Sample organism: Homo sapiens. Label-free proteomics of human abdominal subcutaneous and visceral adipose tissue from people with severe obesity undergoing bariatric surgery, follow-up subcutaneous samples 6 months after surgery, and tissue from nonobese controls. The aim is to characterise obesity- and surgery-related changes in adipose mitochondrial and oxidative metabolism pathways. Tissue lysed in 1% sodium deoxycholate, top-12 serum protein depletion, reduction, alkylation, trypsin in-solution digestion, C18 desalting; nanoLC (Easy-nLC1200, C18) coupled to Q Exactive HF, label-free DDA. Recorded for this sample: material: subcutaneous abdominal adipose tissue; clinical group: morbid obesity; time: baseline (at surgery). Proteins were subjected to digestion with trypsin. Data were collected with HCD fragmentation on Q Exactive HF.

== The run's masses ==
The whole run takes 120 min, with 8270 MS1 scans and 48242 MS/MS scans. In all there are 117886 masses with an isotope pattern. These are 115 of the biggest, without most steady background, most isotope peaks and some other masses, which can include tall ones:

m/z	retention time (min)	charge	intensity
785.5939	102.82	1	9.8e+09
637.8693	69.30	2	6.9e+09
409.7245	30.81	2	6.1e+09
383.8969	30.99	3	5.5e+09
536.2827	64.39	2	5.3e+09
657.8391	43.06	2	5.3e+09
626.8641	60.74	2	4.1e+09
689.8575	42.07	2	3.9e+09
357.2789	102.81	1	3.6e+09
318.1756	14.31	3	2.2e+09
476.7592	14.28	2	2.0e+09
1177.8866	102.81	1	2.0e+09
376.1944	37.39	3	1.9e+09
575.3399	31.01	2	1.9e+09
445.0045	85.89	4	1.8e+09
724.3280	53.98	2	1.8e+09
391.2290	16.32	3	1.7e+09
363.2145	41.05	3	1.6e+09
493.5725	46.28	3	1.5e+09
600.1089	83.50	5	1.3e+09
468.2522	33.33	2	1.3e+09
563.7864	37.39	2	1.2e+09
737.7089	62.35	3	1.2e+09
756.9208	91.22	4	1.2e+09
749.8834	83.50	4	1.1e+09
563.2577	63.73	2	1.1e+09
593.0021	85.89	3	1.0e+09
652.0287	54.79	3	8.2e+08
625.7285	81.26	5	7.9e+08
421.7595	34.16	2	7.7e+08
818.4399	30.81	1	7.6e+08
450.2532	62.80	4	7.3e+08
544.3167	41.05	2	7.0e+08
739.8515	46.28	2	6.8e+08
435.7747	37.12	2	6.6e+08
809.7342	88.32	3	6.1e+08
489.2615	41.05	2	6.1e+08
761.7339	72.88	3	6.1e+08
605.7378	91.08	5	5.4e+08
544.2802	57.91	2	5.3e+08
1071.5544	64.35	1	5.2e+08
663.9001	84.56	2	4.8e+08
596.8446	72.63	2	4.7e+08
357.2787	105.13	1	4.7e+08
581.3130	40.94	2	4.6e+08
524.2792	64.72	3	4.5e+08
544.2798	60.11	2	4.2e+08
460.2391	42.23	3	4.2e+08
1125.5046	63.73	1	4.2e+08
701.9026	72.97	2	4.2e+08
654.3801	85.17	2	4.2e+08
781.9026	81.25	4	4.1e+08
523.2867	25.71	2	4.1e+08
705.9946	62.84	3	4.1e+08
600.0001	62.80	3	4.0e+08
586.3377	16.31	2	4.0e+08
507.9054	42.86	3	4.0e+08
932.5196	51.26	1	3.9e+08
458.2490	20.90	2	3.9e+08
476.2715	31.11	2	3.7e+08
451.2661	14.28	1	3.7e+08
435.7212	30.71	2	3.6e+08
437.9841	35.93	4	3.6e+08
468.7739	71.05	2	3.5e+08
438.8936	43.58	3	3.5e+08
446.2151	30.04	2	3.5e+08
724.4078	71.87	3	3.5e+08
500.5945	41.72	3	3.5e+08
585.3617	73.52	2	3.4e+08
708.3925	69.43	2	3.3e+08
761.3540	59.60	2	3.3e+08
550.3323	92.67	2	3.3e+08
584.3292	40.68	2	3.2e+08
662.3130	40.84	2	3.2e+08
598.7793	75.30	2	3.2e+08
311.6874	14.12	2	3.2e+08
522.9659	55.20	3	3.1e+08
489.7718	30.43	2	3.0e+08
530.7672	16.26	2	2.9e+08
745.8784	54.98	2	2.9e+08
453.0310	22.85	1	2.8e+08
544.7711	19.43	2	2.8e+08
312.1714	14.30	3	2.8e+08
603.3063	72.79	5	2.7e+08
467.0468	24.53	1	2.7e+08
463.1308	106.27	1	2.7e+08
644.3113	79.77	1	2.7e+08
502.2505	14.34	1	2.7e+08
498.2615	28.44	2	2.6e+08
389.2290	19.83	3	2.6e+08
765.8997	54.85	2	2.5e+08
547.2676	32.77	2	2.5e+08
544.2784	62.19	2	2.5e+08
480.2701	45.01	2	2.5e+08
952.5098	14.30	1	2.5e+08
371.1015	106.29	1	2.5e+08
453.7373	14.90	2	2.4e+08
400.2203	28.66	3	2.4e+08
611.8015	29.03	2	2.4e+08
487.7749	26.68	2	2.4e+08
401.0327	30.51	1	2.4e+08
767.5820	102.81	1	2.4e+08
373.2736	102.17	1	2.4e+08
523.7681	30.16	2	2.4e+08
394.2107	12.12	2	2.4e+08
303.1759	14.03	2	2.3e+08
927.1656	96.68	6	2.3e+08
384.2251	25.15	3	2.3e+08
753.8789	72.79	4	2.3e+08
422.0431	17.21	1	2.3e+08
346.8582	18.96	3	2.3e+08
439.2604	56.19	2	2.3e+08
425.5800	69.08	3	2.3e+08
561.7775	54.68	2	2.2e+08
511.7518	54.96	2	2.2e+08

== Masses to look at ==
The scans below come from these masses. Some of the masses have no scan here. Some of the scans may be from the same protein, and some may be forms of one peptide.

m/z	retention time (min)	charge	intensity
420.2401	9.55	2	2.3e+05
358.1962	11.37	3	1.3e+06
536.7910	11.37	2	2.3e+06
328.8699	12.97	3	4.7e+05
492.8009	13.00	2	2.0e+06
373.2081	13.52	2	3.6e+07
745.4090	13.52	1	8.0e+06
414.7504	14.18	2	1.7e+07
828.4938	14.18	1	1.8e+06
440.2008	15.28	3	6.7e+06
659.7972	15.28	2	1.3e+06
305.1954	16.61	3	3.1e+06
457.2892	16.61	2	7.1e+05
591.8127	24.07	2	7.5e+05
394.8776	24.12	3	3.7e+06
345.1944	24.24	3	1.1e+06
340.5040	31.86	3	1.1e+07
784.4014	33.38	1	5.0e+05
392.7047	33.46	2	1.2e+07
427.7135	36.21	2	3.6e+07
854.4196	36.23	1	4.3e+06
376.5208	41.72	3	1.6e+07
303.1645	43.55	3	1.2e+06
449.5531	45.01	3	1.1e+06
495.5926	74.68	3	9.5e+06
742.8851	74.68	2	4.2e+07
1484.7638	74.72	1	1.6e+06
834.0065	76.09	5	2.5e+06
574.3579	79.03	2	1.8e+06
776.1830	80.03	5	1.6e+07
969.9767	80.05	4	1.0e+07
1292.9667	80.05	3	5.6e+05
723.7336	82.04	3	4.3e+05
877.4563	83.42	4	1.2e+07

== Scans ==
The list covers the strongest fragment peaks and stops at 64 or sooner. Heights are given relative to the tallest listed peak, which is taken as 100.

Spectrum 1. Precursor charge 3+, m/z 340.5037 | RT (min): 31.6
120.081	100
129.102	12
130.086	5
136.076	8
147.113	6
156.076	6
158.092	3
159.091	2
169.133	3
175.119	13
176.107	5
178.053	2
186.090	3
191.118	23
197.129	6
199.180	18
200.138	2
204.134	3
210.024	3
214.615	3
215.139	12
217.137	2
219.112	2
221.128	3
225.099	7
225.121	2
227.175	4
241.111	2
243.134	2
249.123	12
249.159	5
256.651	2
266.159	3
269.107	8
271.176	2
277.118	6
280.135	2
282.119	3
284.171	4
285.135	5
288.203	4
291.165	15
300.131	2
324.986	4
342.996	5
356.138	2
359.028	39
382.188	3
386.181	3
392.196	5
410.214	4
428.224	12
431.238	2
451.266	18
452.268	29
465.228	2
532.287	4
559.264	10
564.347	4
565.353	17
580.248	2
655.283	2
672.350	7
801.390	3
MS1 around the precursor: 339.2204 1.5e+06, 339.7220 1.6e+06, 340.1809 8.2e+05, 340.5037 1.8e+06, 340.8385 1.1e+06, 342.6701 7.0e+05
Best candidate: AFELMHSGK
Probability: 99%
Close rivals: none in contention
Peak identities: {"120.081": "immonium F", "191.118": "a2", "291.165": "y3", "129.102": "y1-H2O", "428.224": "y4", "559.264": "y5", "672.350": "y6", "147.113": "y1", "130.086": "y1-NH3", "392.196": "y7-H2O(2+)", "410.214": "y4-H2O", "204.134": "y2", "801.390": "y7", "382.188": "int. LMH", "282.119": "int. HSG", "214.615": "y4(2+)", "356.138": "int. MHS", "280.135": "y5(2+)", "219.112": "b2"}

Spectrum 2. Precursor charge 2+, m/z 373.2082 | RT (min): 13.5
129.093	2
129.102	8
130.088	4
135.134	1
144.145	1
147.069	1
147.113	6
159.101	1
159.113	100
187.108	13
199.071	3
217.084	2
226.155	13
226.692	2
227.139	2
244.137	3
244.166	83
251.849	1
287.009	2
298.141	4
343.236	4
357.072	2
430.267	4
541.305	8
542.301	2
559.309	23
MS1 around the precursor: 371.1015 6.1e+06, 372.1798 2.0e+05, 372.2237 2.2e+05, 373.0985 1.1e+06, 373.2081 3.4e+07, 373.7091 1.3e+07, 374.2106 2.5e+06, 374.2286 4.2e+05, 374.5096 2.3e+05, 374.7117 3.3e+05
Best candidate: SVESVPK
Probability: 99%
Close rivals: none in contention
Peak identities: {"159.113": "a2", "244.166": "y2", "559.309": "y5", "226.155": "y2-H2O", "187.108": "b2", "129.102": "y1-H2O", "147.113": "y1", "430.267": "y4", "343.236": "y3", "298.141": "b3-H2O", "130.088": "y1-NH3", "199.071": "int. ES-H2O", "217.084": "int. ES", "227.139": "y2-NH3"}

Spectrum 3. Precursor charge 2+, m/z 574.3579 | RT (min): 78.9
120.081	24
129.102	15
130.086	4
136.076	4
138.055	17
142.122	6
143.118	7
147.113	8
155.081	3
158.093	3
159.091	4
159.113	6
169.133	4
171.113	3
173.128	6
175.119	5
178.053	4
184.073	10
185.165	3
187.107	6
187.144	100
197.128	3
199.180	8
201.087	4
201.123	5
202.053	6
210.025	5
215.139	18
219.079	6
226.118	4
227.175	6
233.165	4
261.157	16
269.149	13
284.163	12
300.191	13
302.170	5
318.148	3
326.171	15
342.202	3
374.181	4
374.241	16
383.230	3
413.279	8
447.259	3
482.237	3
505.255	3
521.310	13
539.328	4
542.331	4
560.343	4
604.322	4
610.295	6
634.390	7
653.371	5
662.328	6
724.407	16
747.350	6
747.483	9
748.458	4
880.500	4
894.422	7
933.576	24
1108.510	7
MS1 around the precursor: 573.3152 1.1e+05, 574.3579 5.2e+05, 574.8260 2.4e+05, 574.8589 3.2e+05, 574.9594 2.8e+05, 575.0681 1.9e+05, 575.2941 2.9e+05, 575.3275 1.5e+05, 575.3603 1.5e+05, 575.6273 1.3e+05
Best candidate: TISVILFLNK
Probability: 99%
Close rivals: none in contention
Peak identities: {"187.144": "a2", "933.576": "y8", "120.081": "immonium F", "215.139": "b2", "261.157": "y2", "374.241": "y3", "129.102": "y1-H2O", "300.191": "int. ISV", "521.310": "y4", "284.163": "b3-H2O", "747.483": "y6", "199.180": "int. IL-CO", "413.279": "int. ISVI", "147.113": "y1", "634.390": "y5", "227.175": "int. IL", "159.113": "int. SV-CO", "187.107": "int. SV", "173.128": "int. IS-CO", "201.123": "int. IS", "302.170": "b3", "130.086": "y1-NH3", "383.230": "b4-H2O", "197.128": "b2-H2O"}

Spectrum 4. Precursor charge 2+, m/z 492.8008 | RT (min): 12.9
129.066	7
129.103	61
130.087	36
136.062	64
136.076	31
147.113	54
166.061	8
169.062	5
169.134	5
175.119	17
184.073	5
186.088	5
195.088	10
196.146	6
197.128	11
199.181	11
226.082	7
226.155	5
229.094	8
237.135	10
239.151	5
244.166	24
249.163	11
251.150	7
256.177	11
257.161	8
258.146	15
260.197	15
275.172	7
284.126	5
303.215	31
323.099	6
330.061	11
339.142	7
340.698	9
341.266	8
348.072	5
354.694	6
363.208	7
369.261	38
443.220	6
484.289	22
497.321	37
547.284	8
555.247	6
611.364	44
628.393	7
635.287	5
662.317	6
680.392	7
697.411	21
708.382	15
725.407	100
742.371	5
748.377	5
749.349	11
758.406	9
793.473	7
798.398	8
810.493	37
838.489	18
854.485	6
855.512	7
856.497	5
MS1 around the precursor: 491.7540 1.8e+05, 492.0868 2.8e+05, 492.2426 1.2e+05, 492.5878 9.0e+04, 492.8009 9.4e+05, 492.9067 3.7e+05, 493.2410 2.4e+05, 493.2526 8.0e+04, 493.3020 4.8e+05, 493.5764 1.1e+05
Best candidate: RVIQNNLK
Probability: 99%
Close rivals: none in contention
Peak identities: {"725.407": "b6", "129.103": "y1-H2O", "147.113": "y1", "611.364": "b5", "369.261": "b3", "810.493": "a7", "497.321": "b4", "130.087": "y1-NH3", "484.289": "parent-NH3(2+)", "697.411": "a6", "838.489": "b7", "708.382": "b6-NH3", "260.197": "y2", "256.177": "b2", "249.163": "b4(2+)", "229.094": "int. NN", "341.266": "a3", "363.208": "b6(2+)", "354.694": "b6-NH3(2+)", "239.151": "b2-NH3"}

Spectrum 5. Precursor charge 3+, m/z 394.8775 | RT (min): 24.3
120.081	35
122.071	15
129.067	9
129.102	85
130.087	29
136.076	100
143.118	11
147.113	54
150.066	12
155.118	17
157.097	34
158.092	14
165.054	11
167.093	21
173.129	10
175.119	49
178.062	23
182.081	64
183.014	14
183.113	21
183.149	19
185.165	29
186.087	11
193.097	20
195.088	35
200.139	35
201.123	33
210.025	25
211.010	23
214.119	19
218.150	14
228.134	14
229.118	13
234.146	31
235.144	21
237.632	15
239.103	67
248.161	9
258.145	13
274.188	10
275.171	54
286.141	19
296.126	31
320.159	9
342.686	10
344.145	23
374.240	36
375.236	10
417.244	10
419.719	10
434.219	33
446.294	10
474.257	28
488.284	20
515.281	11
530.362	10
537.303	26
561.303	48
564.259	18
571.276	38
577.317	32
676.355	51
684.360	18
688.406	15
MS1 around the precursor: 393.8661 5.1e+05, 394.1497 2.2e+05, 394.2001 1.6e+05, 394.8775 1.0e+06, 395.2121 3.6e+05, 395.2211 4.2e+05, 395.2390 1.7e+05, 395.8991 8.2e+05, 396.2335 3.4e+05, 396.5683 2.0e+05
Best candidate: TKEGVMYVGAK
Probability: 99%
Close rivals: none in contention
Peak identities: {"136.076": "immonium Y", "129.102": "y1-H2O", "147.113": "y1", "275.171": "y3", "374.240": "y4", "200.139": "y2-H2O", "201.123": "y2-NH3", "130.087": "y1-NH3", "537.303": "y5", "286.141": "int. EGV", "218.150": "y2", "228.134": "int. VGA", "258.145": "b5(2+)", "515.281": "b5", "320.159": "int. YVG"}

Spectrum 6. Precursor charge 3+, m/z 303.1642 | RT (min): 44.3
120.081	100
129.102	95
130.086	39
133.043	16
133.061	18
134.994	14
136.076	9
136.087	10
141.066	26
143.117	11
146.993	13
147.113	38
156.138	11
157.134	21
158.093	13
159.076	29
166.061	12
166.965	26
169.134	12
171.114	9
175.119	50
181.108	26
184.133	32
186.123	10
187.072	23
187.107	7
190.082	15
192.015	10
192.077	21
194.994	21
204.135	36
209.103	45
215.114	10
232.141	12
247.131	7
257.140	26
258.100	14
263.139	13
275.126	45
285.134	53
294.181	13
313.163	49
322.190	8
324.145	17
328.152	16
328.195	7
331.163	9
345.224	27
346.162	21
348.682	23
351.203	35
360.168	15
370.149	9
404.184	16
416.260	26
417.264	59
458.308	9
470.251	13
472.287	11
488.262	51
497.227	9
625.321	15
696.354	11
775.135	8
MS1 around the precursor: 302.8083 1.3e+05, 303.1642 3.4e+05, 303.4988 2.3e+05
Best candidate: no reliable match

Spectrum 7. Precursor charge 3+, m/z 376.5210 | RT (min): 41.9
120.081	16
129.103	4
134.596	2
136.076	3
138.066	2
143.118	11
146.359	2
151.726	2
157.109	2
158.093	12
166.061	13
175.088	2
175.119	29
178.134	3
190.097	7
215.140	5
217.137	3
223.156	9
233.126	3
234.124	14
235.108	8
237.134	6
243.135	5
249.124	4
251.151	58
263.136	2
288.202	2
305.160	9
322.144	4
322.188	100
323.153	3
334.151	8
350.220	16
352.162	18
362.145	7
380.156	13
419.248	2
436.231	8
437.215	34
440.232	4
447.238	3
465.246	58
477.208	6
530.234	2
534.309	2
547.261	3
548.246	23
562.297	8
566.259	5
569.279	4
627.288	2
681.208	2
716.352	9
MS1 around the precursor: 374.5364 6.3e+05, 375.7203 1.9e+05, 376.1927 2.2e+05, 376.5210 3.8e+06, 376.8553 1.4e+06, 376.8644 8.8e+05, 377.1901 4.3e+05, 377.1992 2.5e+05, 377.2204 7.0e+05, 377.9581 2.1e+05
Best candidate: LVHDPEFDR
Probability: 65%
Close rivals: LHVDPEFDR [25%]; LVHDPEDFR [5%]
Peak identities (first sequence): {"465.246": "b4", "437.215": "y3", "175.119": "y1", "548.246": "y4-H2O", "352.162": "int. VHD", "120.081": "immonium F", "350.220": "b3", "158.093": "y1-NH3", "562.297": "b5", "566.259": "y4", "447.238": "b4-H2O", "323.153": "y5-H2O(2+)", "233.126": "b4(2+)", "157.109": "y1-H2O"}

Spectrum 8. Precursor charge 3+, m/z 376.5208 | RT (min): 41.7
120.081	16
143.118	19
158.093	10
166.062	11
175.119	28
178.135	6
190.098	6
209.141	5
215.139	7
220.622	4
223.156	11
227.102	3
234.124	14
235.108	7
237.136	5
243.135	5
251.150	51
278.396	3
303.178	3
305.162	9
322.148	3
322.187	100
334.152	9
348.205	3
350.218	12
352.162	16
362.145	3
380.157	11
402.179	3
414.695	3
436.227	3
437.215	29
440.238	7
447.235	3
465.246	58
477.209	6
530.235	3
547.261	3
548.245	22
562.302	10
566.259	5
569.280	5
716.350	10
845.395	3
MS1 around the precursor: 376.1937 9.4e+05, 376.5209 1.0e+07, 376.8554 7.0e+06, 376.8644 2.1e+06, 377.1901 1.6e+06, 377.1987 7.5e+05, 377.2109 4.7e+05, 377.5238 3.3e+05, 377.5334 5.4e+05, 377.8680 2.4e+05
Best candidate: LVHDPEFDR
Probability: 65%
Close rivals: LHVDPEFDR [25%]; LVHDPEDFR [10%]
Peak identities (first sequence): {"465.246": "b4", "437.215": "y3", "175.119": "y1", "548.245": "y4-H2O", "352.162": "int. VHD", "120.081": "immonium F", "350.218": "b3", "158.093": "y1-NH3", "562.302": "b5", "566.259": "y4", "447.235": "b4-H2O"}

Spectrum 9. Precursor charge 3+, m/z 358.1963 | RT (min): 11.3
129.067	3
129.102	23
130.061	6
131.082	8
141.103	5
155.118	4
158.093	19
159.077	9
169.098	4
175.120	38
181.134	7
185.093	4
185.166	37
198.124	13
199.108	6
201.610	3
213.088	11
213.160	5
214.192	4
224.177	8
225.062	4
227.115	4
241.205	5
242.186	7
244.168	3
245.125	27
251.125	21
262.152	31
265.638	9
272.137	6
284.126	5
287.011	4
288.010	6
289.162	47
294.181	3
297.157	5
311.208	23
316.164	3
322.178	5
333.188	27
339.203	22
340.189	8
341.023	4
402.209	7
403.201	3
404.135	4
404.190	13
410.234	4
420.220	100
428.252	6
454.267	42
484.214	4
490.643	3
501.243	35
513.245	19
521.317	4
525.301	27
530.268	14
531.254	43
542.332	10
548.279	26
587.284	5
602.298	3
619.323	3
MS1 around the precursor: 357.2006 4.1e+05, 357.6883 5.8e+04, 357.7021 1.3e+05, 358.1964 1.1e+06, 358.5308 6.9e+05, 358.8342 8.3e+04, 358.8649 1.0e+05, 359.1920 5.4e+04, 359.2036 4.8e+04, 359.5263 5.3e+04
Best candidate: KLDPAQSASR
Probability: 99%
Close rivals: none in contention
Peak identities: {"420.220": "y4", "531.254": "y5-NH3", "454.267": "b4", "175.120": "y1", "262.152": "y2", "525.301": "b5", "245.125": "y2-NH3", "333.188": "y3", "548.279": "y5", "339.203": "b3-H2O", "158.093": "y1-NH3", "530.268": "y5-H2O", "213.088": "int. DP", "159.077": "int. SA", "265.638": "y5-H2O(2+)", "131.082": "int. SA-CO", "340.189": "b3-NH3", "224.177": "b2-H2O", "242.186": "b2", "402.209": "y4-H2O", "141.103": "int. PA-CO", "284.126": "int. DPA", "297.157": "int. PAQ", "185.093": "int. DP-CO", "214.192": "a2", "169.098": "int. PA", "619.323": "y6", "201.610": "y4-H2O(2+)", "316.164": "y3-NH3"}

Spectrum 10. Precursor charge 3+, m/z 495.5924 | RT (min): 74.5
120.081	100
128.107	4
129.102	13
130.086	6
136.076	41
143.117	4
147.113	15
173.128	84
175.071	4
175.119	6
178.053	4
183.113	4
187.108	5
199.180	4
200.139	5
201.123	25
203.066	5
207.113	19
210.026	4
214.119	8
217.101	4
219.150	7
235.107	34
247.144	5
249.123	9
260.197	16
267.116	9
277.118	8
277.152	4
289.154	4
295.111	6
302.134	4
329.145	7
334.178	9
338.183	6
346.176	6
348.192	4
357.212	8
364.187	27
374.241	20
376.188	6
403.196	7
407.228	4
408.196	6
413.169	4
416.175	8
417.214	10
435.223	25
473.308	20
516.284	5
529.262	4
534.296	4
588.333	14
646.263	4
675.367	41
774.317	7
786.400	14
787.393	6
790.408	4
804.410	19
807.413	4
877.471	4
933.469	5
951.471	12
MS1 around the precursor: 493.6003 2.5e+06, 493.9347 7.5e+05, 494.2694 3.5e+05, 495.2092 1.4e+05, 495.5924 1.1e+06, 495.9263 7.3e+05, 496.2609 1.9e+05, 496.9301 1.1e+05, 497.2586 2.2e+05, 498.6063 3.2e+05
Best candidate: SIYAVFESDVNLK
Probability: 99%
Close rivals: none in contention
Peak identities: {"120.081": "immonium F", "173.128": "a2", "675.367": "y6", "136.076": "immonium Y", "235.107": "int. YA", "364.187": "b3", "435.223": "b4", "201.123": "b2", "374.241": "y3", "473.308": "y4", "804.410": "y7", "207.113": "int. YA-CO", "260.197": "y2", "147.113": "y1", "786.400": "y7-H2O", "588.333": "y5", "129.102": "y1-H2O", "951.471": "y8", "417.214": "b4-H2O", "334.178": "int. YAV", "249.123": "int. FE-CO", "277.118": "int. FE", "357.212": "y3-NH3", "416.175": "int. SDVN", "214.119": "int. VN", "219.150": "int. VF-CO", "329.145": "int. DVN", "130.086": "y1-NH3", "346.176": "b3-H2O", "338.183": "y6(2+)", "376.188": "int. VFE", "516.284": "b5-H2O", "933.469": "y8-H2O", "247.144": "int. VF", "203.066": "int. SD", "302.134": "int. SDV", "407.228": "a4", "534.296": "b5", "183.113": "b2-H2O", "348.192": "int. IYA", "175.071": "int. SD-CO"}

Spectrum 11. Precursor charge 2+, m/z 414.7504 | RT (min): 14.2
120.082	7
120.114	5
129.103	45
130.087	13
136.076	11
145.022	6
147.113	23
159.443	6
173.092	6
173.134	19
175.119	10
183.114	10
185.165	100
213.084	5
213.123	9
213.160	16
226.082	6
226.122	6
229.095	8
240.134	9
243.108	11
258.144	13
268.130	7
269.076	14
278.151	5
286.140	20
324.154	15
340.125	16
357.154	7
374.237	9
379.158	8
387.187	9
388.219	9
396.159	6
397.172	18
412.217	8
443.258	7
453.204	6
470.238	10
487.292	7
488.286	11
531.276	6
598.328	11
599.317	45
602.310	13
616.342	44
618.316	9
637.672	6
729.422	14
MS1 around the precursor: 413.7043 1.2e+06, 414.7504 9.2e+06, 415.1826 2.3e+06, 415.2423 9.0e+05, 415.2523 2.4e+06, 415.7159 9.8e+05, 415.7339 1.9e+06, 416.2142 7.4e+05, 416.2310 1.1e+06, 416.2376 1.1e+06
Best candidate: VIQNNLK
Probability: 98%
Close rivals: none in contention
Peak identities: {"185.165": "a2", "129.103": "y1-H2O", "599.317": "y5-NH3", "616.342": "y5", "147.113": "y1", "213.160": "b2", "729.422": "y6", "130.087": "y1-NH3", "488.286": "y4", "243.108": "int. QN", "470.238": "int. IQNN", "374.237": "y3", "229.095": "int. NN", "357.154": "int. QNN"}

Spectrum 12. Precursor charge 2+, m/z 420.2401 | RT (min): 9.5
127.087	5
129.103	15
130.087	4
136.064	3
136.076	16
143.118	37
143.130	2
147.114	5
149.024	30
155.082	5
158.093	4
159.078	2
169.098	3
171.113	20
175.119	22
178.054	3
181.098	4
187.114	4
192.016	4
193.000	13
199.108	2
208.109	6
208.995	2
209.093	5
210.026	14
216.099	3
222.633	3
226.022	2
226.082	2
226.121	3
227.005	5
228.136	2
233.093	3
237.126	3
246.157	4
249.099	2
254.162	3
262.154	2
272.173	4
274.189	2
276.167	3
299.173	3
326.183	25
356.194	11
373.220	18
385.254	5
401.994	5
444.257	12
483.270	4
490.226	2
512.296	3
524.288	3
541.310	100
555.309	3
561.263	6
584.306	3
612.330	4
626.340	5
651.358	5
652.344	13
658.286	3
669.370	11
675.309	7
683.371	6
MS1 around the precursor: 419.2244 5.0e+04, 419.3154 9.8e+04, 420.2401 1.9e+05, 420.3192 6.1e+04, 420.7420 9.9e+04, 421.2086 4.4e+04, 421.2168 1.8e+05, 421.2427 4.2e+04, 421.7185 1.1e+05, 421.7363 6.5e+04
Best candidate: AVQPAPTR
Probability: 99%
Close rivals: none in contention
Peak identities: {"541.310": "y5", "143.118": "a2", "326.183": "y6-H2O(2+)", "175.119": "y1", "171.113": "b2", "373.220": "y3", "652.344": "y6-NH3", "444.257": "y4", "356.194": "y3-NH3", "669.370": "y6", "651.358": "y6-H2O", "158.093": "y1-NH3", "181.098": "int. PT-H2O", "299.173": "b3", "226.121": "int. QP", "524.288": "y5-NH3", "169.098": "int. PA", "276.167": "y2", "222.633": "y4(2+)", "199.108": "int. PT", "262.154": "y5-H2O(2+)", "228.136": "int. VQ"}

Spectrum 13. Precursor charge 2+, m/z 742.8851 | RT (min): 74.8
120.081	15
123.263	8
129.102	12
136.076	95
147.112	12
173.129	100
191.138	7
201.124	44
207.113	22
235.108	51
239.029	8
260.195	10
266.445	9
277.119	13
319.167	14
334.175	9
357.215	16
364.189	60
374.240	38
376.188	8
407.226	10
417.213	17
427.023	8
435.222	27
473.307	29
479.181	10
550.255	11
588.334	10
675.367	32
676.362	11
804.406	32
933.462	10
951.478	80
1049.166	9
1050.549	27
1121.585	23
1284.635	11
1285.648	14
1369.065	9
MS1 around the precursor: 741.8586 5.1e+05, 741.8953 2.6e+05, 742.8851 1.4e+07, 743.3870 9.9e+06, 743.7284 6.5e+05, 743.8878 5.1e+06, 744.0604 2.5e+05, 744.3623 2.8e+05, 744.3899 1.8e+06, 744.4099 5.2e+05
Same neutral mass as scan 10, in a different charge state and at about the same time. Recurring here: scan 10's y1, y2, y3, y4, y5, y6, y7 and y8.
Best candidate: SIYAVFESDVNLK
Probability: 99%
Close rivals: none in contention
Peak identities: {"173.129": "a2", "136.076": "immonium Y", "951.478": "y8", "364.189": "b3", "235.108": "int. YA", "201.124": "b2", "374.240": "y3", "804.406": "y7", "675.367": "y6", "473.307": "y4", "435.222": "b4", "1050.549": "y9", "1121.585": "y10", "207.113": "int. YA-CO", "417.213": "b4-H2O", "357.215": "y3-NH3", "120.081": "immonium F", "1285.648": "y11 isotope", "277.119": "int. FE", "129.102": "y1-H2O", "147.112": "y1", "1284.635": "y11", "933.462": "y8-H2O", "407.226": "a4", "260.195": "y2", "588.334": "y5", "334.175": "int. YAV", "376.188": "int. VFE"}

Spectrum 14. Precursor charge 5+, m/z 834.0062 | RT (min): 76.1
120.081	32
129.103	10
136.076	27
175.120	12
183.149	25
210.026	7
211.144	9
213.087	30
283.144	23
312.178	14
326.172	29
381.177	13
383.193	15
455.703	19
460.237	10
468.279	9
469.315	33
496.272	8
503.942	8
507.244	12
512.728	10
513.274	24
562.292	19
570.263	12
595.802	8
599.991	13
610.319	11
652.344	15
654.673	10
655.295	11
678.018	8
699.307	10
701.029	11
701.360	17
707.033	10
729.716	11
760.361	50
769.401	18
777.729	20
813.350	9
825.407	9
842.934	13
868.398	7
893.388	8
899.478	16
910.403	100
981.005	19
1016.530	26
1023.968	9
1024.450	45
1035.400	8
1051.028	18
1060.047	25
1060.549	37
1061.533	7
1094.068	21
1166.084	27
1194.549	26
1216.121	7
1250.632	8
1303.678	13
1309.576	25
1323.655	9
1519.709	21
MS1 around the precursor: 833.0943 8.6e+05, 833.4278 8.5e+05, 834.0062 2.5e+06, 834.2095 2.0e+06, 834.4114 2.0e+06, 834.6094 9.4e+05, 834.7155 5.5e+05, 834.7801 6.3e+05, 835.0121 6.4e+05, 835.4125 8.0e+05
Best candidate: C[Carbamidomethyl]KEGRPVYISLPHFLYASPDVSEPIDGLNPNEEEHR selected as M+1
Probability: 98%
Close rivals: none in contention
Peak identities: {"910.403": "y7", "760.361": "y13(2+)", "1024.450": "y8", "1060.549": "b18(2+) isotope", "120.081": "immonium F", "213.087": "int. PD", "326.172": "int. PID", "136.076": "immonium Y", "1166.084": "b20(2+)", "1194.549": "y10", "1016.530": "b17(2+)", "183.149": "int. LP-CO", "1309.576": "y11", "1060.047": "b18(2+)", "513.274": "b13(3+)", "1519.709": "y13", "777.729": "b20(3+)", "455.703": "y7(2+)", "562.292": "b14(3+)", "981.005": "b16(2+)", "769.401": "b13(2+)", "1051.028": "b18-H2O(2+)", "899.478": "b15(2+)", "383.193": "int. PIDG", "652.344": "b11(2+)", "312.178": "y2", "1303.678": "b11", "599.991": "b15(3+)", "842.934": "b14(2+)", "570.263": "y4", "175.120": "y1", "507.244": "y13(3+)", "655.295": "y11(2+)", "610.319": "int. PIDGLN", "707.033": "b18(3+)", "512.728": "y8(2+)", "699.307": "y5", "1323.655": "b23(2+)", "211.144": "int. LP", "813.350": "y6", "1023.968": "y18(2+)", "678.018": "b17(3+)", "1250.632": "b22-NH3(2+)", "595.802": "b10(2+)", "868.398": "y15(2+)"}

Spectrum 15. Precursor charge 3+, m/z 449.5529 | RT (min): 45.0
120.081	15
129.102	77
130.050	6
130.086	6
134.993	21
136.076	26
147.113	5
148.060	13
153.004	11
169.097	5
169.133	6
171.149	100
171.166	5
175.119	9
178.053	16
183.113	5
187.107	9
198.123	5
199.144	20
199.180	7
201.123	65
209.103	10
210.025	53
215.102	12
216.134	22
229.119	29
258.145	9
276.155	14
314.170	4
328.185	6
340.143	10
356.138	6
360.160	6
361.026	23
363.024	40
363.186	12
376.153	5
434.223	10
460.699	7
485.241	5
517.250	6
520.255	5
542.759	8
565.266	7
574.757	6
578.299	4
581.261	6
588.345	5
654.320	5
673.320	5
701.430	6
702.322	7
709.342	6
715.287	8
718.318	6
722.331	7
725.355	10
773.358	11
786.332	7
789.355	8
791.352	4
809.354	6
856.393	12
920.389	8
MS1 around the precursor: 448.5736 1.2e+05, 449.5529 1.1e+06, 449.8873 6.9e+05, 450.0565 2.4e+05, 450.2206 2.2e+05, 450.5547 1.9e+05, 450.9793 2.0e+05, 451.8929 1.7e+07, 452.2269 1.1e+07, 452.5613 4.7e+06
Best candidate: VVDLMAHM[Oxidation]ASKE
Probability: 55%
Close rivals: VVDLM[Oxidation]AHMASKE [45%]
Peak identities (first sequence): {"171.149": "a2", "199.144": "b2", "276.155": "y2", "148.060": "y1", "856.393": "y8-CH4SO", "363.186": "y3", "434.223": "y4", "725.355": "y7-CH4SO", "340.143": "int. MAH", "209.103": "y4-NH3(2+)", "258.145": "y2-H2O", "789.355": "y7", "920.389": "y8", "542.759": "y10-CH4SO(2+)", "460.699": "y8(2+)", "574.757": "y10(2+)", "581.261": "y5", "360.160": "int. DLM", "328.185": "int. VDL", "356.138": "int. AHM[Oxidation]", "130.050": "y1-H2O", "718.318": "y6", "517.250": "y9(2+)", "654.320": "y6-CH4SO", "485.241": "y9-CH4SO(2+)", "314.170": "b3"}

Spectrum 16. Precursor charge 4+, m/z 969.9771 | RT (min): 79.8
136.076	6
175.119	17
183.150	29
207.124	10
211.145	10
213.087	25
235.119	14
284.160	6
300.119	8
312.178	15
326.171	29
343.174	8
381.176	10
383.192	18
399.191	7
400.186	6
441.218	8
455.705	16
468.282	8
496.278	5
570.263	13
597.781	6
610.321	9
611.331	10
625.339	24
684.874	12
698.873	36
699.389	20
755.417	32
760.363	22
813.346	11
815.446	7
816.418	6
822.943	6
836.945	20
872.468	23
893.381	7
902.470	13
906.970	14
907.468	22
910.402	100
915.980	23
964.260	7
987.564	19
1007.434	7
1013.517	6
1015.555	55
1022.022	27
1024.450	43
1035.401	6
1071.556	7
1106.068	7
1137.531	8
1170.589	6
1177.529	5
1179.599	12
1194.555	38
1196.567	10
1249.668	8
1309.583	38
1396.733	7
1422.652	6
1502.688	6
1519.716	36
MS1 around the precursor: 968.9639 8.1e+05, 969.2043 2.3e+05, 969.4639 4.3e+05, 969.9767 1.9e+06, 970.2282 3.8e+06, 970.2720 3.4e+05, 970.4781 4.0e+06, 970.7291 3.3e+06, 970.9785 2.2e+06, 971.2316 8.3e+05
Best candidate: EGRPVYISLPHFLYASPDVSEPIDGLNPNEEEHR
Probability: 99%
Close rivals: none in contention
Peak identities: {"910.402": "y7", "1015.555": "b9", "1024.450": "y8", "1194.555": "y10", "1309.583": "y11", "1519.716": "y13", "698.873": "b12(2+)", "755.417": "b13(2+)", "183.150": "int. LP-CO", "326.171": "int. PID", "1022.022": "b18(2+)", "213.087": "int. PD", "625.339": "b11(2+)", "915.980": "b16(2+)", "872.468": "b15(2+)", "907.468": "b16-NH3(2+)", "760.363": "y13(2+)", "836.945": "b14(2+)", "987.564": "a9", "383.192": "int. PIDG", "175.119": "y1", "455.705": "y7(2+)", "312.178": "y2", "235.119": "int. PH", "906.970": "b16-H2O(2+)", "570.263": "y4", "902.470": "b8", "1179.599": "b21(2+)", "813.346": "y6", "211.145": "int. LP", "207.124": "int. PH-CO", "610.321": "int. PIDGLN", "343.174": "b3", "441.218": "y3", "1249.668": "b11", "300.119": "int. SPD", "1137.531": "y9", "1007.434": "y8-NH3", "399.191": "int. SPDV", "815.446": "b7", "1106.068": "b20-H2O(2+)", "1071.556": "b19(2+)", "893.381": "y7-NH3", "1396.733": "b12", "136.076": "immonium Y", "1502.688": "y13-NH3", "1013.517": "b18-NH3(2+)", "597.781": "y10(2+)", "1422.652": "y12", "1170.589": "b21-H2O(2+)", "400.186": "int. DGLN", "1177.529": "y10-NH3", "496.278": "int. PIDGL"}

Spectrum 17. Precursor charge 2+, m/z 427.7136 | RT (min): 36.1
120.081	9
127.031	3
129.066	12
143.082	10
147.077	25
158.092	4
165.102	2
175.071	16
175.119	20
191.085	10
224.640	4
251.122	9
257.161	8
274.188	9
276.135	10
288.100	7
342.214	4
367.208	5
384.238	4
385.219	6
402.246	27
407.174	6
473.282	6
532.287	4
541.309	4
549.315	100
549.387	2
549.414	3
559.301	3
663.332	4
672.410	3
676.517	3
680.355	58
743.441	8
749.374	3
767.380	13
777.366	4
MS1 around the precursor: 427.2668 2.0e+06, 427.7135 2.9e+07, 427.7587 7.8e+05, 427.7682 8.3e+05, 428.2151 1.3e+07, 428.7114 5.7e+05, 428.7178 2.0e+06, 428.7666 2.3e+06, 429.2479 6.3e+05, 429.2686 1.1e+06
Best candidate: SSMFQVR
Probability: 99%
Close rivals: none in contention
Peak identities: {"549.315": "y4", "680.355": "y5", "402.246": "y3", "147.077": "a2", "175.119": "y1", "175.071": "b2", "767.380": "y6", "276.135": "int. FQ", "120.081": "immonium F", "274.188": "y2", "257.161": "y2-NH3", "288.100": "b3-H2O", "407.174": "int. MFQ", "385.219": "y3-NH3", "532.287": "y4-NH3", "384.238": "y3-H2O", "158.092": "y1-NH3", "663.332": "y5-NH3", "749.374": "y6-H2O"}

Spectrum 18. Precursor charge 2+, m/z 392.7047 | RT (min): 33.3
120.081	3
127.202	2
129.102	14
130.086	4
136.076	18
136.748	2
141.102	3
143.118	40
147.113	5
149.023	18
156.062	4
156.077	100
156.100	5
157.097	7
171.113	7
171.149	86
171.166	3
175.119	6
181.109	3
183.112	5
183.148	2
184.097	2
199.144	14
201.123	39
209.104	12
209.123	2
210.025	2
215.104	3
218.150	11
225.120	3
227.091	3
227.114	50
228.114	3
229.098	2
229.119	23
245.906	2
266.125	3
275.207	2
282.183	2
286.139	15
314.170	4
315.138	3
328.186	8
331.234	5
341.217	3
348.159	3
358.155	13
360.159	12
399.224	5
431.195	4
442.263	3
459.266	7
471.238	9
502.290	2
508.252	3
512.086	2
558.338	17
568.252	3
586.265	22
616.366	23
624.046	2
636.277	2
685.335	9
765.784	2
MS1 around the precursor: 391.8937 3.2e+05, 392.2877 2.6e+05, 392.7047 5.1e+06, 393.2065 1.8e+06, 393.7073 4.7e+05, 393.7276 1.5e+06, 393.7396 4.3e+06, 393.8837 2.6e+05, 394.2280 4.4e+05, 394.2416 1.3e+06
Best candidate: VVDLMAH
Probability: 99%
Close rivals: none in contention
Peak identities: {"156.077": "y1", "171.149": "a2", "227.114": "y2", "201.123": "int. DL-CO", "229.119": "int. DL", "586.265": "y5", "199.144": "b2", "358.155": "y3", "209.104": "y2-H2O", "360.159": "int. DLM", "685.335": "y6", "471.238": "y4", "328.186": "int. VDL", "431.195": "int. DLMA", "314.170": "b3", "215.104": "int. VD", "568.252": "y5-H2O"}

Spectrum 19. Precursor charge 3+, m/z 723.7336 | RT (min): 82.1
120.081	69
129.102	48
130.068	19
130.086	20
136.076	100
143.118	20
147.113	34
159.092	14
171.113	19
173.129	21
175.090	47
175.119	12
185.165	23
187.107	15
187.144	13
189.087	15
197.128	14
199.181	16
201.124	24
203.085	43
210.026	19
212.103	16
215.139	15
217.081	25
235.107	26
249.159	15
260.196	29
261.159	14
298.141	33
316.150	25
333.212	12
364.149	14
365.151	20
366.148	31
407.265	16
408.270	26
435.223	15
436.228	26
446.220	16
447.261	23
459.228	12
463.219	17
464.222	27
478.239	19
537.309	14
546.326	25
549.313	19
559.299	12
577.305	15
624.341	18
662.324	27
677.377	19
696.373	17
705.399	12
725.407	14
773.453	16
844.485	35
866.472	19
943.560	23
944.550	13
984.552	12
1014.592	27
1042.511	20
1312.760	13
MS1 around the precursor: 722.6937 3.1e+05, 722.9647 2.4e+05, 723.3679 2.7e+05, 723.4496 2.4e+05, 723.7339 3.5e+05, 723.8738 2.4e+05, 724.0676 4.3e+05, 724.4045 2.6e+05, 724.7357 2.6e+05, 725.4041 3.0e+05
Best candidate: MAYLAGLHANIAVANIVNSVK
Probability: 99%
Close rivals: none in contention
Peak identities: {"136.076": "immonium Y", "129.102": "y1-H2O", "175.090": "a2", "203.085": "b2", "844.485": "y8", "147.113": "y1", "366.148": "b3", "1014.592": "y10", "436.228": "int. LHAN", "546.326": "y5", "943.560": "y9", "447.261": "y4", "130.086": "y1-NH3", "1042.511": "b10", "773.453": "y7", "725.407": "y14(2+)", "1312.760": "y13", "333.212": "y3"}

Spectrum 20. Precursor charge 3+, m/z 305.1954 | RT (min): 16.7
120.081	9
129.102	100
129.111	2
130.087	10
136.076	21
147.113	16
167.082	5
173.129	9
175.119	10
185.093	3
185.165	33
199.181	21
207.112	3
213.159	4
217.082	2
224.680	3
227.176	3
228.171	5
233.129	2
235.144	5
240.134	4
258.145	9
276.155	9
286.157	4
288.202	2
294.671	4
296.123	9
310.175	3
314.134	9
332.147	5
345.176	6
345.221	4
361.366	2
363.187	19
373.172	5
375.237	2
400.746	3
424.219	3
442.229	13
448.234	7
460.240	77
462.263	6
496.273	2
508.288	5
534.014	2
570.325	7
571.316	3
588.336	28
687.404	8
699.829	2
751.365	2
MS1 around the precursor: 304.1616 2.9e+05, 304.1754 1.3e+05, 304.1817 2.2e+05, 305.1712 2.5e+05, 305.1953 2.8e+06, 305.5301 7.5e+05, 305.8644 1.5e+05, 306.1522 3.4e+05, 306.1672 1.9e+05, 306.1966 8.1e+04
Best candidate: LLVKPSEK
Probability: 99%
Close rivals: none in contention
Peak identities: {"129.102": "y1-H2O", "460.240": "y4", "185.165": "int. LV-CO", "588.336": "y5", "199.181": "a2", "363.187": "y3", "147.113": "y1", "442.229": "y4-H2O", "130.087": "y1-NH3", "314.134": "int. PSE", "296.123": "int. PSE-H2O", "276.155": "y2", "258.145": "y2-H2O", "687.404": "y6", "570.325": "y5-H2O", "345.176": "y3-H2O", "167.082": "int. PS-H2O", "228.171": "int. VK", "294.671": "y5(2+)", "213.159": "int. LV", "286.157": "y5-NH3(2+)", "227.176": "b2", "185.093": "int. PS", "400.746": "y7(2+)", "217.082": "int. SE"}

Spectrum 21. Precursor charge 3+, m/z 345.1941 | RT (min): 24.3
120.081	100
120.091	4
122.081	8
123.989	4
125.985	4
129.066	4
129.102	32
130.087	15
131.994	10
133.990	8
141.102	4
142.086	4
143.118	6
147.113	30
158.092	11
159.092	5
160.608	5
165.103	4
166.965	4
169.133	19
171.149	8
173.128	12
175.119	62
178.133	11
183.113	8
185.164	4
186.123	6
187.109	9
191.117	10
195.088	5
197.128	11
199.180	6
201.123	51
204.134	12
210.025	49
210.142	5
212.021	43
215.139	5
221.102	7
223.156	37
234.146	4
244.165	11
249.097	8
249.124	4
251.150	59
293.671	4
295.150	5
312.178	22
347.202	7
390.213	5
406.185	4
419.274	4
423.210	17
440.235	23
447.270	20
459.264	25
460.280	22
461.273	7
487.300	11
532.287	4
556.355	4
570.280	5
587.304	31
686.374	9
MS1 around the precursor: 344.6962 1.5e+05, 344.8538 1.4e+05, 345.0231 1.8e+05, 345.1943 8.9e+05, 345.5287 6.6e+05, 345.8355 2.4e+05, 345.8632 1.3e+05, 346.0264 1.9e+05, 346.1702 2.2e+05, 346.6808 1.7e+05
Best candidate: HLPVFQHR
Probability: 99%
Close rivals: none in contention
Peak identities: {"120.081": "immonium F", "175.119": "y1", "251.150": "b2", "223.156": "a2", "587.304": "y4", "440.235": "y3", "312.178": "y2", "447.270": "b4", "169.133": "int. PV-CO", "423.210": "y3-NH3", "197.128": "int. PV", "158.092": "y1-NH3", "686.374": "y5", "570.280": "y4-NH3", "295.150": "y2-NH3", "419.274": "a4"}

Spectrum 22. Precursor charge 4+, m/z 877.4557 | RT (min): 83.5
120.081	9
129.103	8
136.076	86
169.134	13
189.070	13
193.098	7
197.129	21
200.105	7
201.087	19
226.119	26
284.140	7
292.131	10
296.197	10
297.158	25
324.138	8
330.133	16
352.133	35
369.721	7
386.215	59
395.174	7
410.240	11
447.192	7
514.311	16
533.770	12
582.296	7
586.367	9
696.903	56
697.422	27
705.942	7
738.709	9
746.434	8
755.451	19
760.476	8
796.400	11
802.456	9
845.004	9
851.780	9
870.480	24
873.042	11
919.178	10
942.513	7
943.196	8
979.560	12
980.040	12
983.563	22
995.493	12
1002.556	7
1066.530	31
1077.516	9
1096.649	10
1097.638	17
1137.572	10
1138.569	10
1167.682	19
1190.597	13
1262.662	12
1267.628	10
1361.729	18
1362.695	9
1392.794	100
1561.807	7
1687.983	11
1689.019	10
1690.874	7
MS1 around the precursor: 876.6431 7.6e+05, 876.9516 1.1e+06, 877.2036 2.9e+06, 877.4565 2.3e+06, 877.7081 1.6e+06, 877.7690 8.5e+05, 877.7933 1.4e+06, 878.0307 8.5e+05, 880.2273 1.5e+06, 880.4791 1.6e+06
Best candidate: unassigned

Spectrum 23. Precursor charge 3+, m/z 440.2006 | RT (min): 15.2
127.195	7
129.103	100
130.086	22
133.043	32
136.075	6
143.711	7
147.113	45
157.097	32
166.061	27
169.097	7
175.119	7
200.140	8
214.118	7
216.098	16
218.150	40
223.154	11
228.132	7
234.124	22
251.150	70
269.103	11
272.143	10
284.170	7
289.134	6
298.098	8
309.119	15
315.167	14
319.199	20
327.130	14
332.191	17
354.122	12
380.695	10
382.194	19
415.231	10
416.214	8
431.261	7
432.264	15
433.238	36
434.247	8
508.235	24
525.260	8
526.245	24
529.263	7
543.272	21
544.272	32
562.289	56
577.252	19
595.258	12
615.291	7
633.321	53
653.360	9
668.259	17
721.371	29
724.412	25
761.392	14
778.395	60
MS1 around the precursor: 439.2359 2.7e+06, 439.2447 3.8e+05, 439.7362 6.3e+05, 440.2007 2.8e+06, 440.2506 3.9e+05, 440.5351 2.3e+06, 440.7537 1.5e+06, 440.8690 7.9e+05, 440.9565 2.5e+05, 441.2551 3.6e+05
Best candidate: IHMGSC[Carbamidomethyl]AENTAK
Probability: 99%
Close rivals: none in contention
Peak identities: {"129.103": "y1-H2O", "251.150": "b2", "562.289": "y5", "633.321": "y6", "147.113": "y1", "218.150": "y2", "433.238": "y4", "544.272": "y5-H2O", "133.043": "immonium C(cam)", "508.235": "b5-H2O", "526.245": "b5", "130.086": "y1-NH3", "319.199": "y3", "382.194": "b3", "668.259": "b6-H2O", "216.098": "int. NT", "223.154": "a2", "415.231": "y4-H2O", "416.214": "y4-NH3", "200.140": "y2-H2O"}

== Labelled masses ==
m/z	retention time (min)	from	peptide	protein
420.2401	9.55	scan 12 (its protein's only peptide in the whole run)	AVQPAPTR	SH3D19 (rests on one peptide)
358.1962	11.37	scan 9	KLDPAQSASR	SPTAN1
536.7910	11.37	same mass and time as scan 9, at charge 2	KLDPAQSASR	SPTAN1
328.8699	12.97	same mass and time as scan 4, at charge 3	RVIQNNLK	NID2
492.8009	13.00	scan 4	RVIQNNLK	NID2
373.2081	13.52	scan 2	SVESVPK	ADH5
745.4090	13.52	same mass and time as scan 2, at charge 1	SVESVPK	ADH5
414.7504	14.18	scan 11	VIQNNLK	NID2
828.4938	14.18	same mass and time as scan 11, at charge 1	VIQNNLK	NID2
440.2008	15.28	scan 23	IHMGSC[Carbamidomethyl]AENTAK	ACAT1
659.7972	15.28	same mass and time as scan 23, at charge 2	IHMGSC[Carbamidomethyl]AENTAK	ACAT1
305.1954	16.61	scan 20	LLVKPSEK	CD36
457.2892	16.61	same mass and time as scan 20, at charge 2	LLVKPSEK	CD36
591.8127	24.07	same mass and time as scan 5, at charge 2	TKEGVMYVGAK	SNCG
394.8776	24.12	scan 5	TKEGVMYVGAK	SNCG
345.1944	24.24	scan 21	HLPVFQHR	NIT1
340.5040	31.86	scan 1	AFELMHSGK	ADH5
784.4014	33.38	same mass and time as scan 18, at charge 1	VVDLMAH	GAPDH
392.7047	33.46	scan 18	VVDLMAH	GAPDH
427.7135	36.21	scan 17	SSMFQVR	CD36
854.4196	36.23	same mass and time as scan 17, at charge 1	SSMFQVR	CD36
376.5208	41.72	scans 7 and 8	LVHDPEFDR (uncertain)	ZNF451, if the peptide is right
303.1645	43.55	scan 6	unknown	-
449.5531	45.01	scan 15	VVDLMAHM[Oxidation]ASKE (site uncertain)	GAPDH
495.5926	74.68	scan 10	SIYAVFESDVNLK	CD36
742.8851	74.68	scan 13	SIYAVFESDVNLK	CD36
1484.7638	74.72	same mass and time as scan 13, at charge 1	SIYAVFESDVNLK	CD36
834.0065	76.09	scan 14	C[Carbamidomethyl]KEGRPVYISLPHFLYASPDVSEPIDGLNPNEEEHR selected as M+1	CD36
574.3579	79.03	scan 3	TISVILFLNK	GNAS
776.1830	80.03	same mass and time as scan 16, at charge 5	EGRPVYISLPHFLYASPDVSEPIDGLNPNEEEHR	CD36
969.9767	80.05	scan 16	EGRPVYISLPHFLYASPDVSEPIDGLNPNEEEHR	CD36
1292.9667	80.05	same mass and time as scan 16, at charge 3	EGRPVYISLPHFLYASPDVSEPIDGLNPNEEEHR	CD36
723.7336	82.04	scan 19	MAYLAGLHANIAVANIVNSVK	AIFM2
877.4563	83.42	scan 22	unknown	-

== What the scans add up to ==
- Scans 1 and 2: 2 peptides of Alcohol dehydrogenase class-3 (ADH5, P11766). These scans cover residues 324-330 and 358-366 of its 374 residues.
- Scans 4 and 11: 2 peptides of Nidogen-2 (NID2, Q14112). These scans cover residues 1309-1316 of its 1375 residues.
- Scans 10, 13, 14, 16, 17 and 20: 5 peptides of Platelet glycoprotein 4 (CD36, P16671). These scans cover residues 167-173, 274-286, 333-368 and 391-398 of its 472 residues.
- Scans 15 and 18: 2 peptides of Glyceraldehyde-3-phosphate dehydrogenase (GAPDH, P04406). These scans cover residues 324-335 of its 335 residues.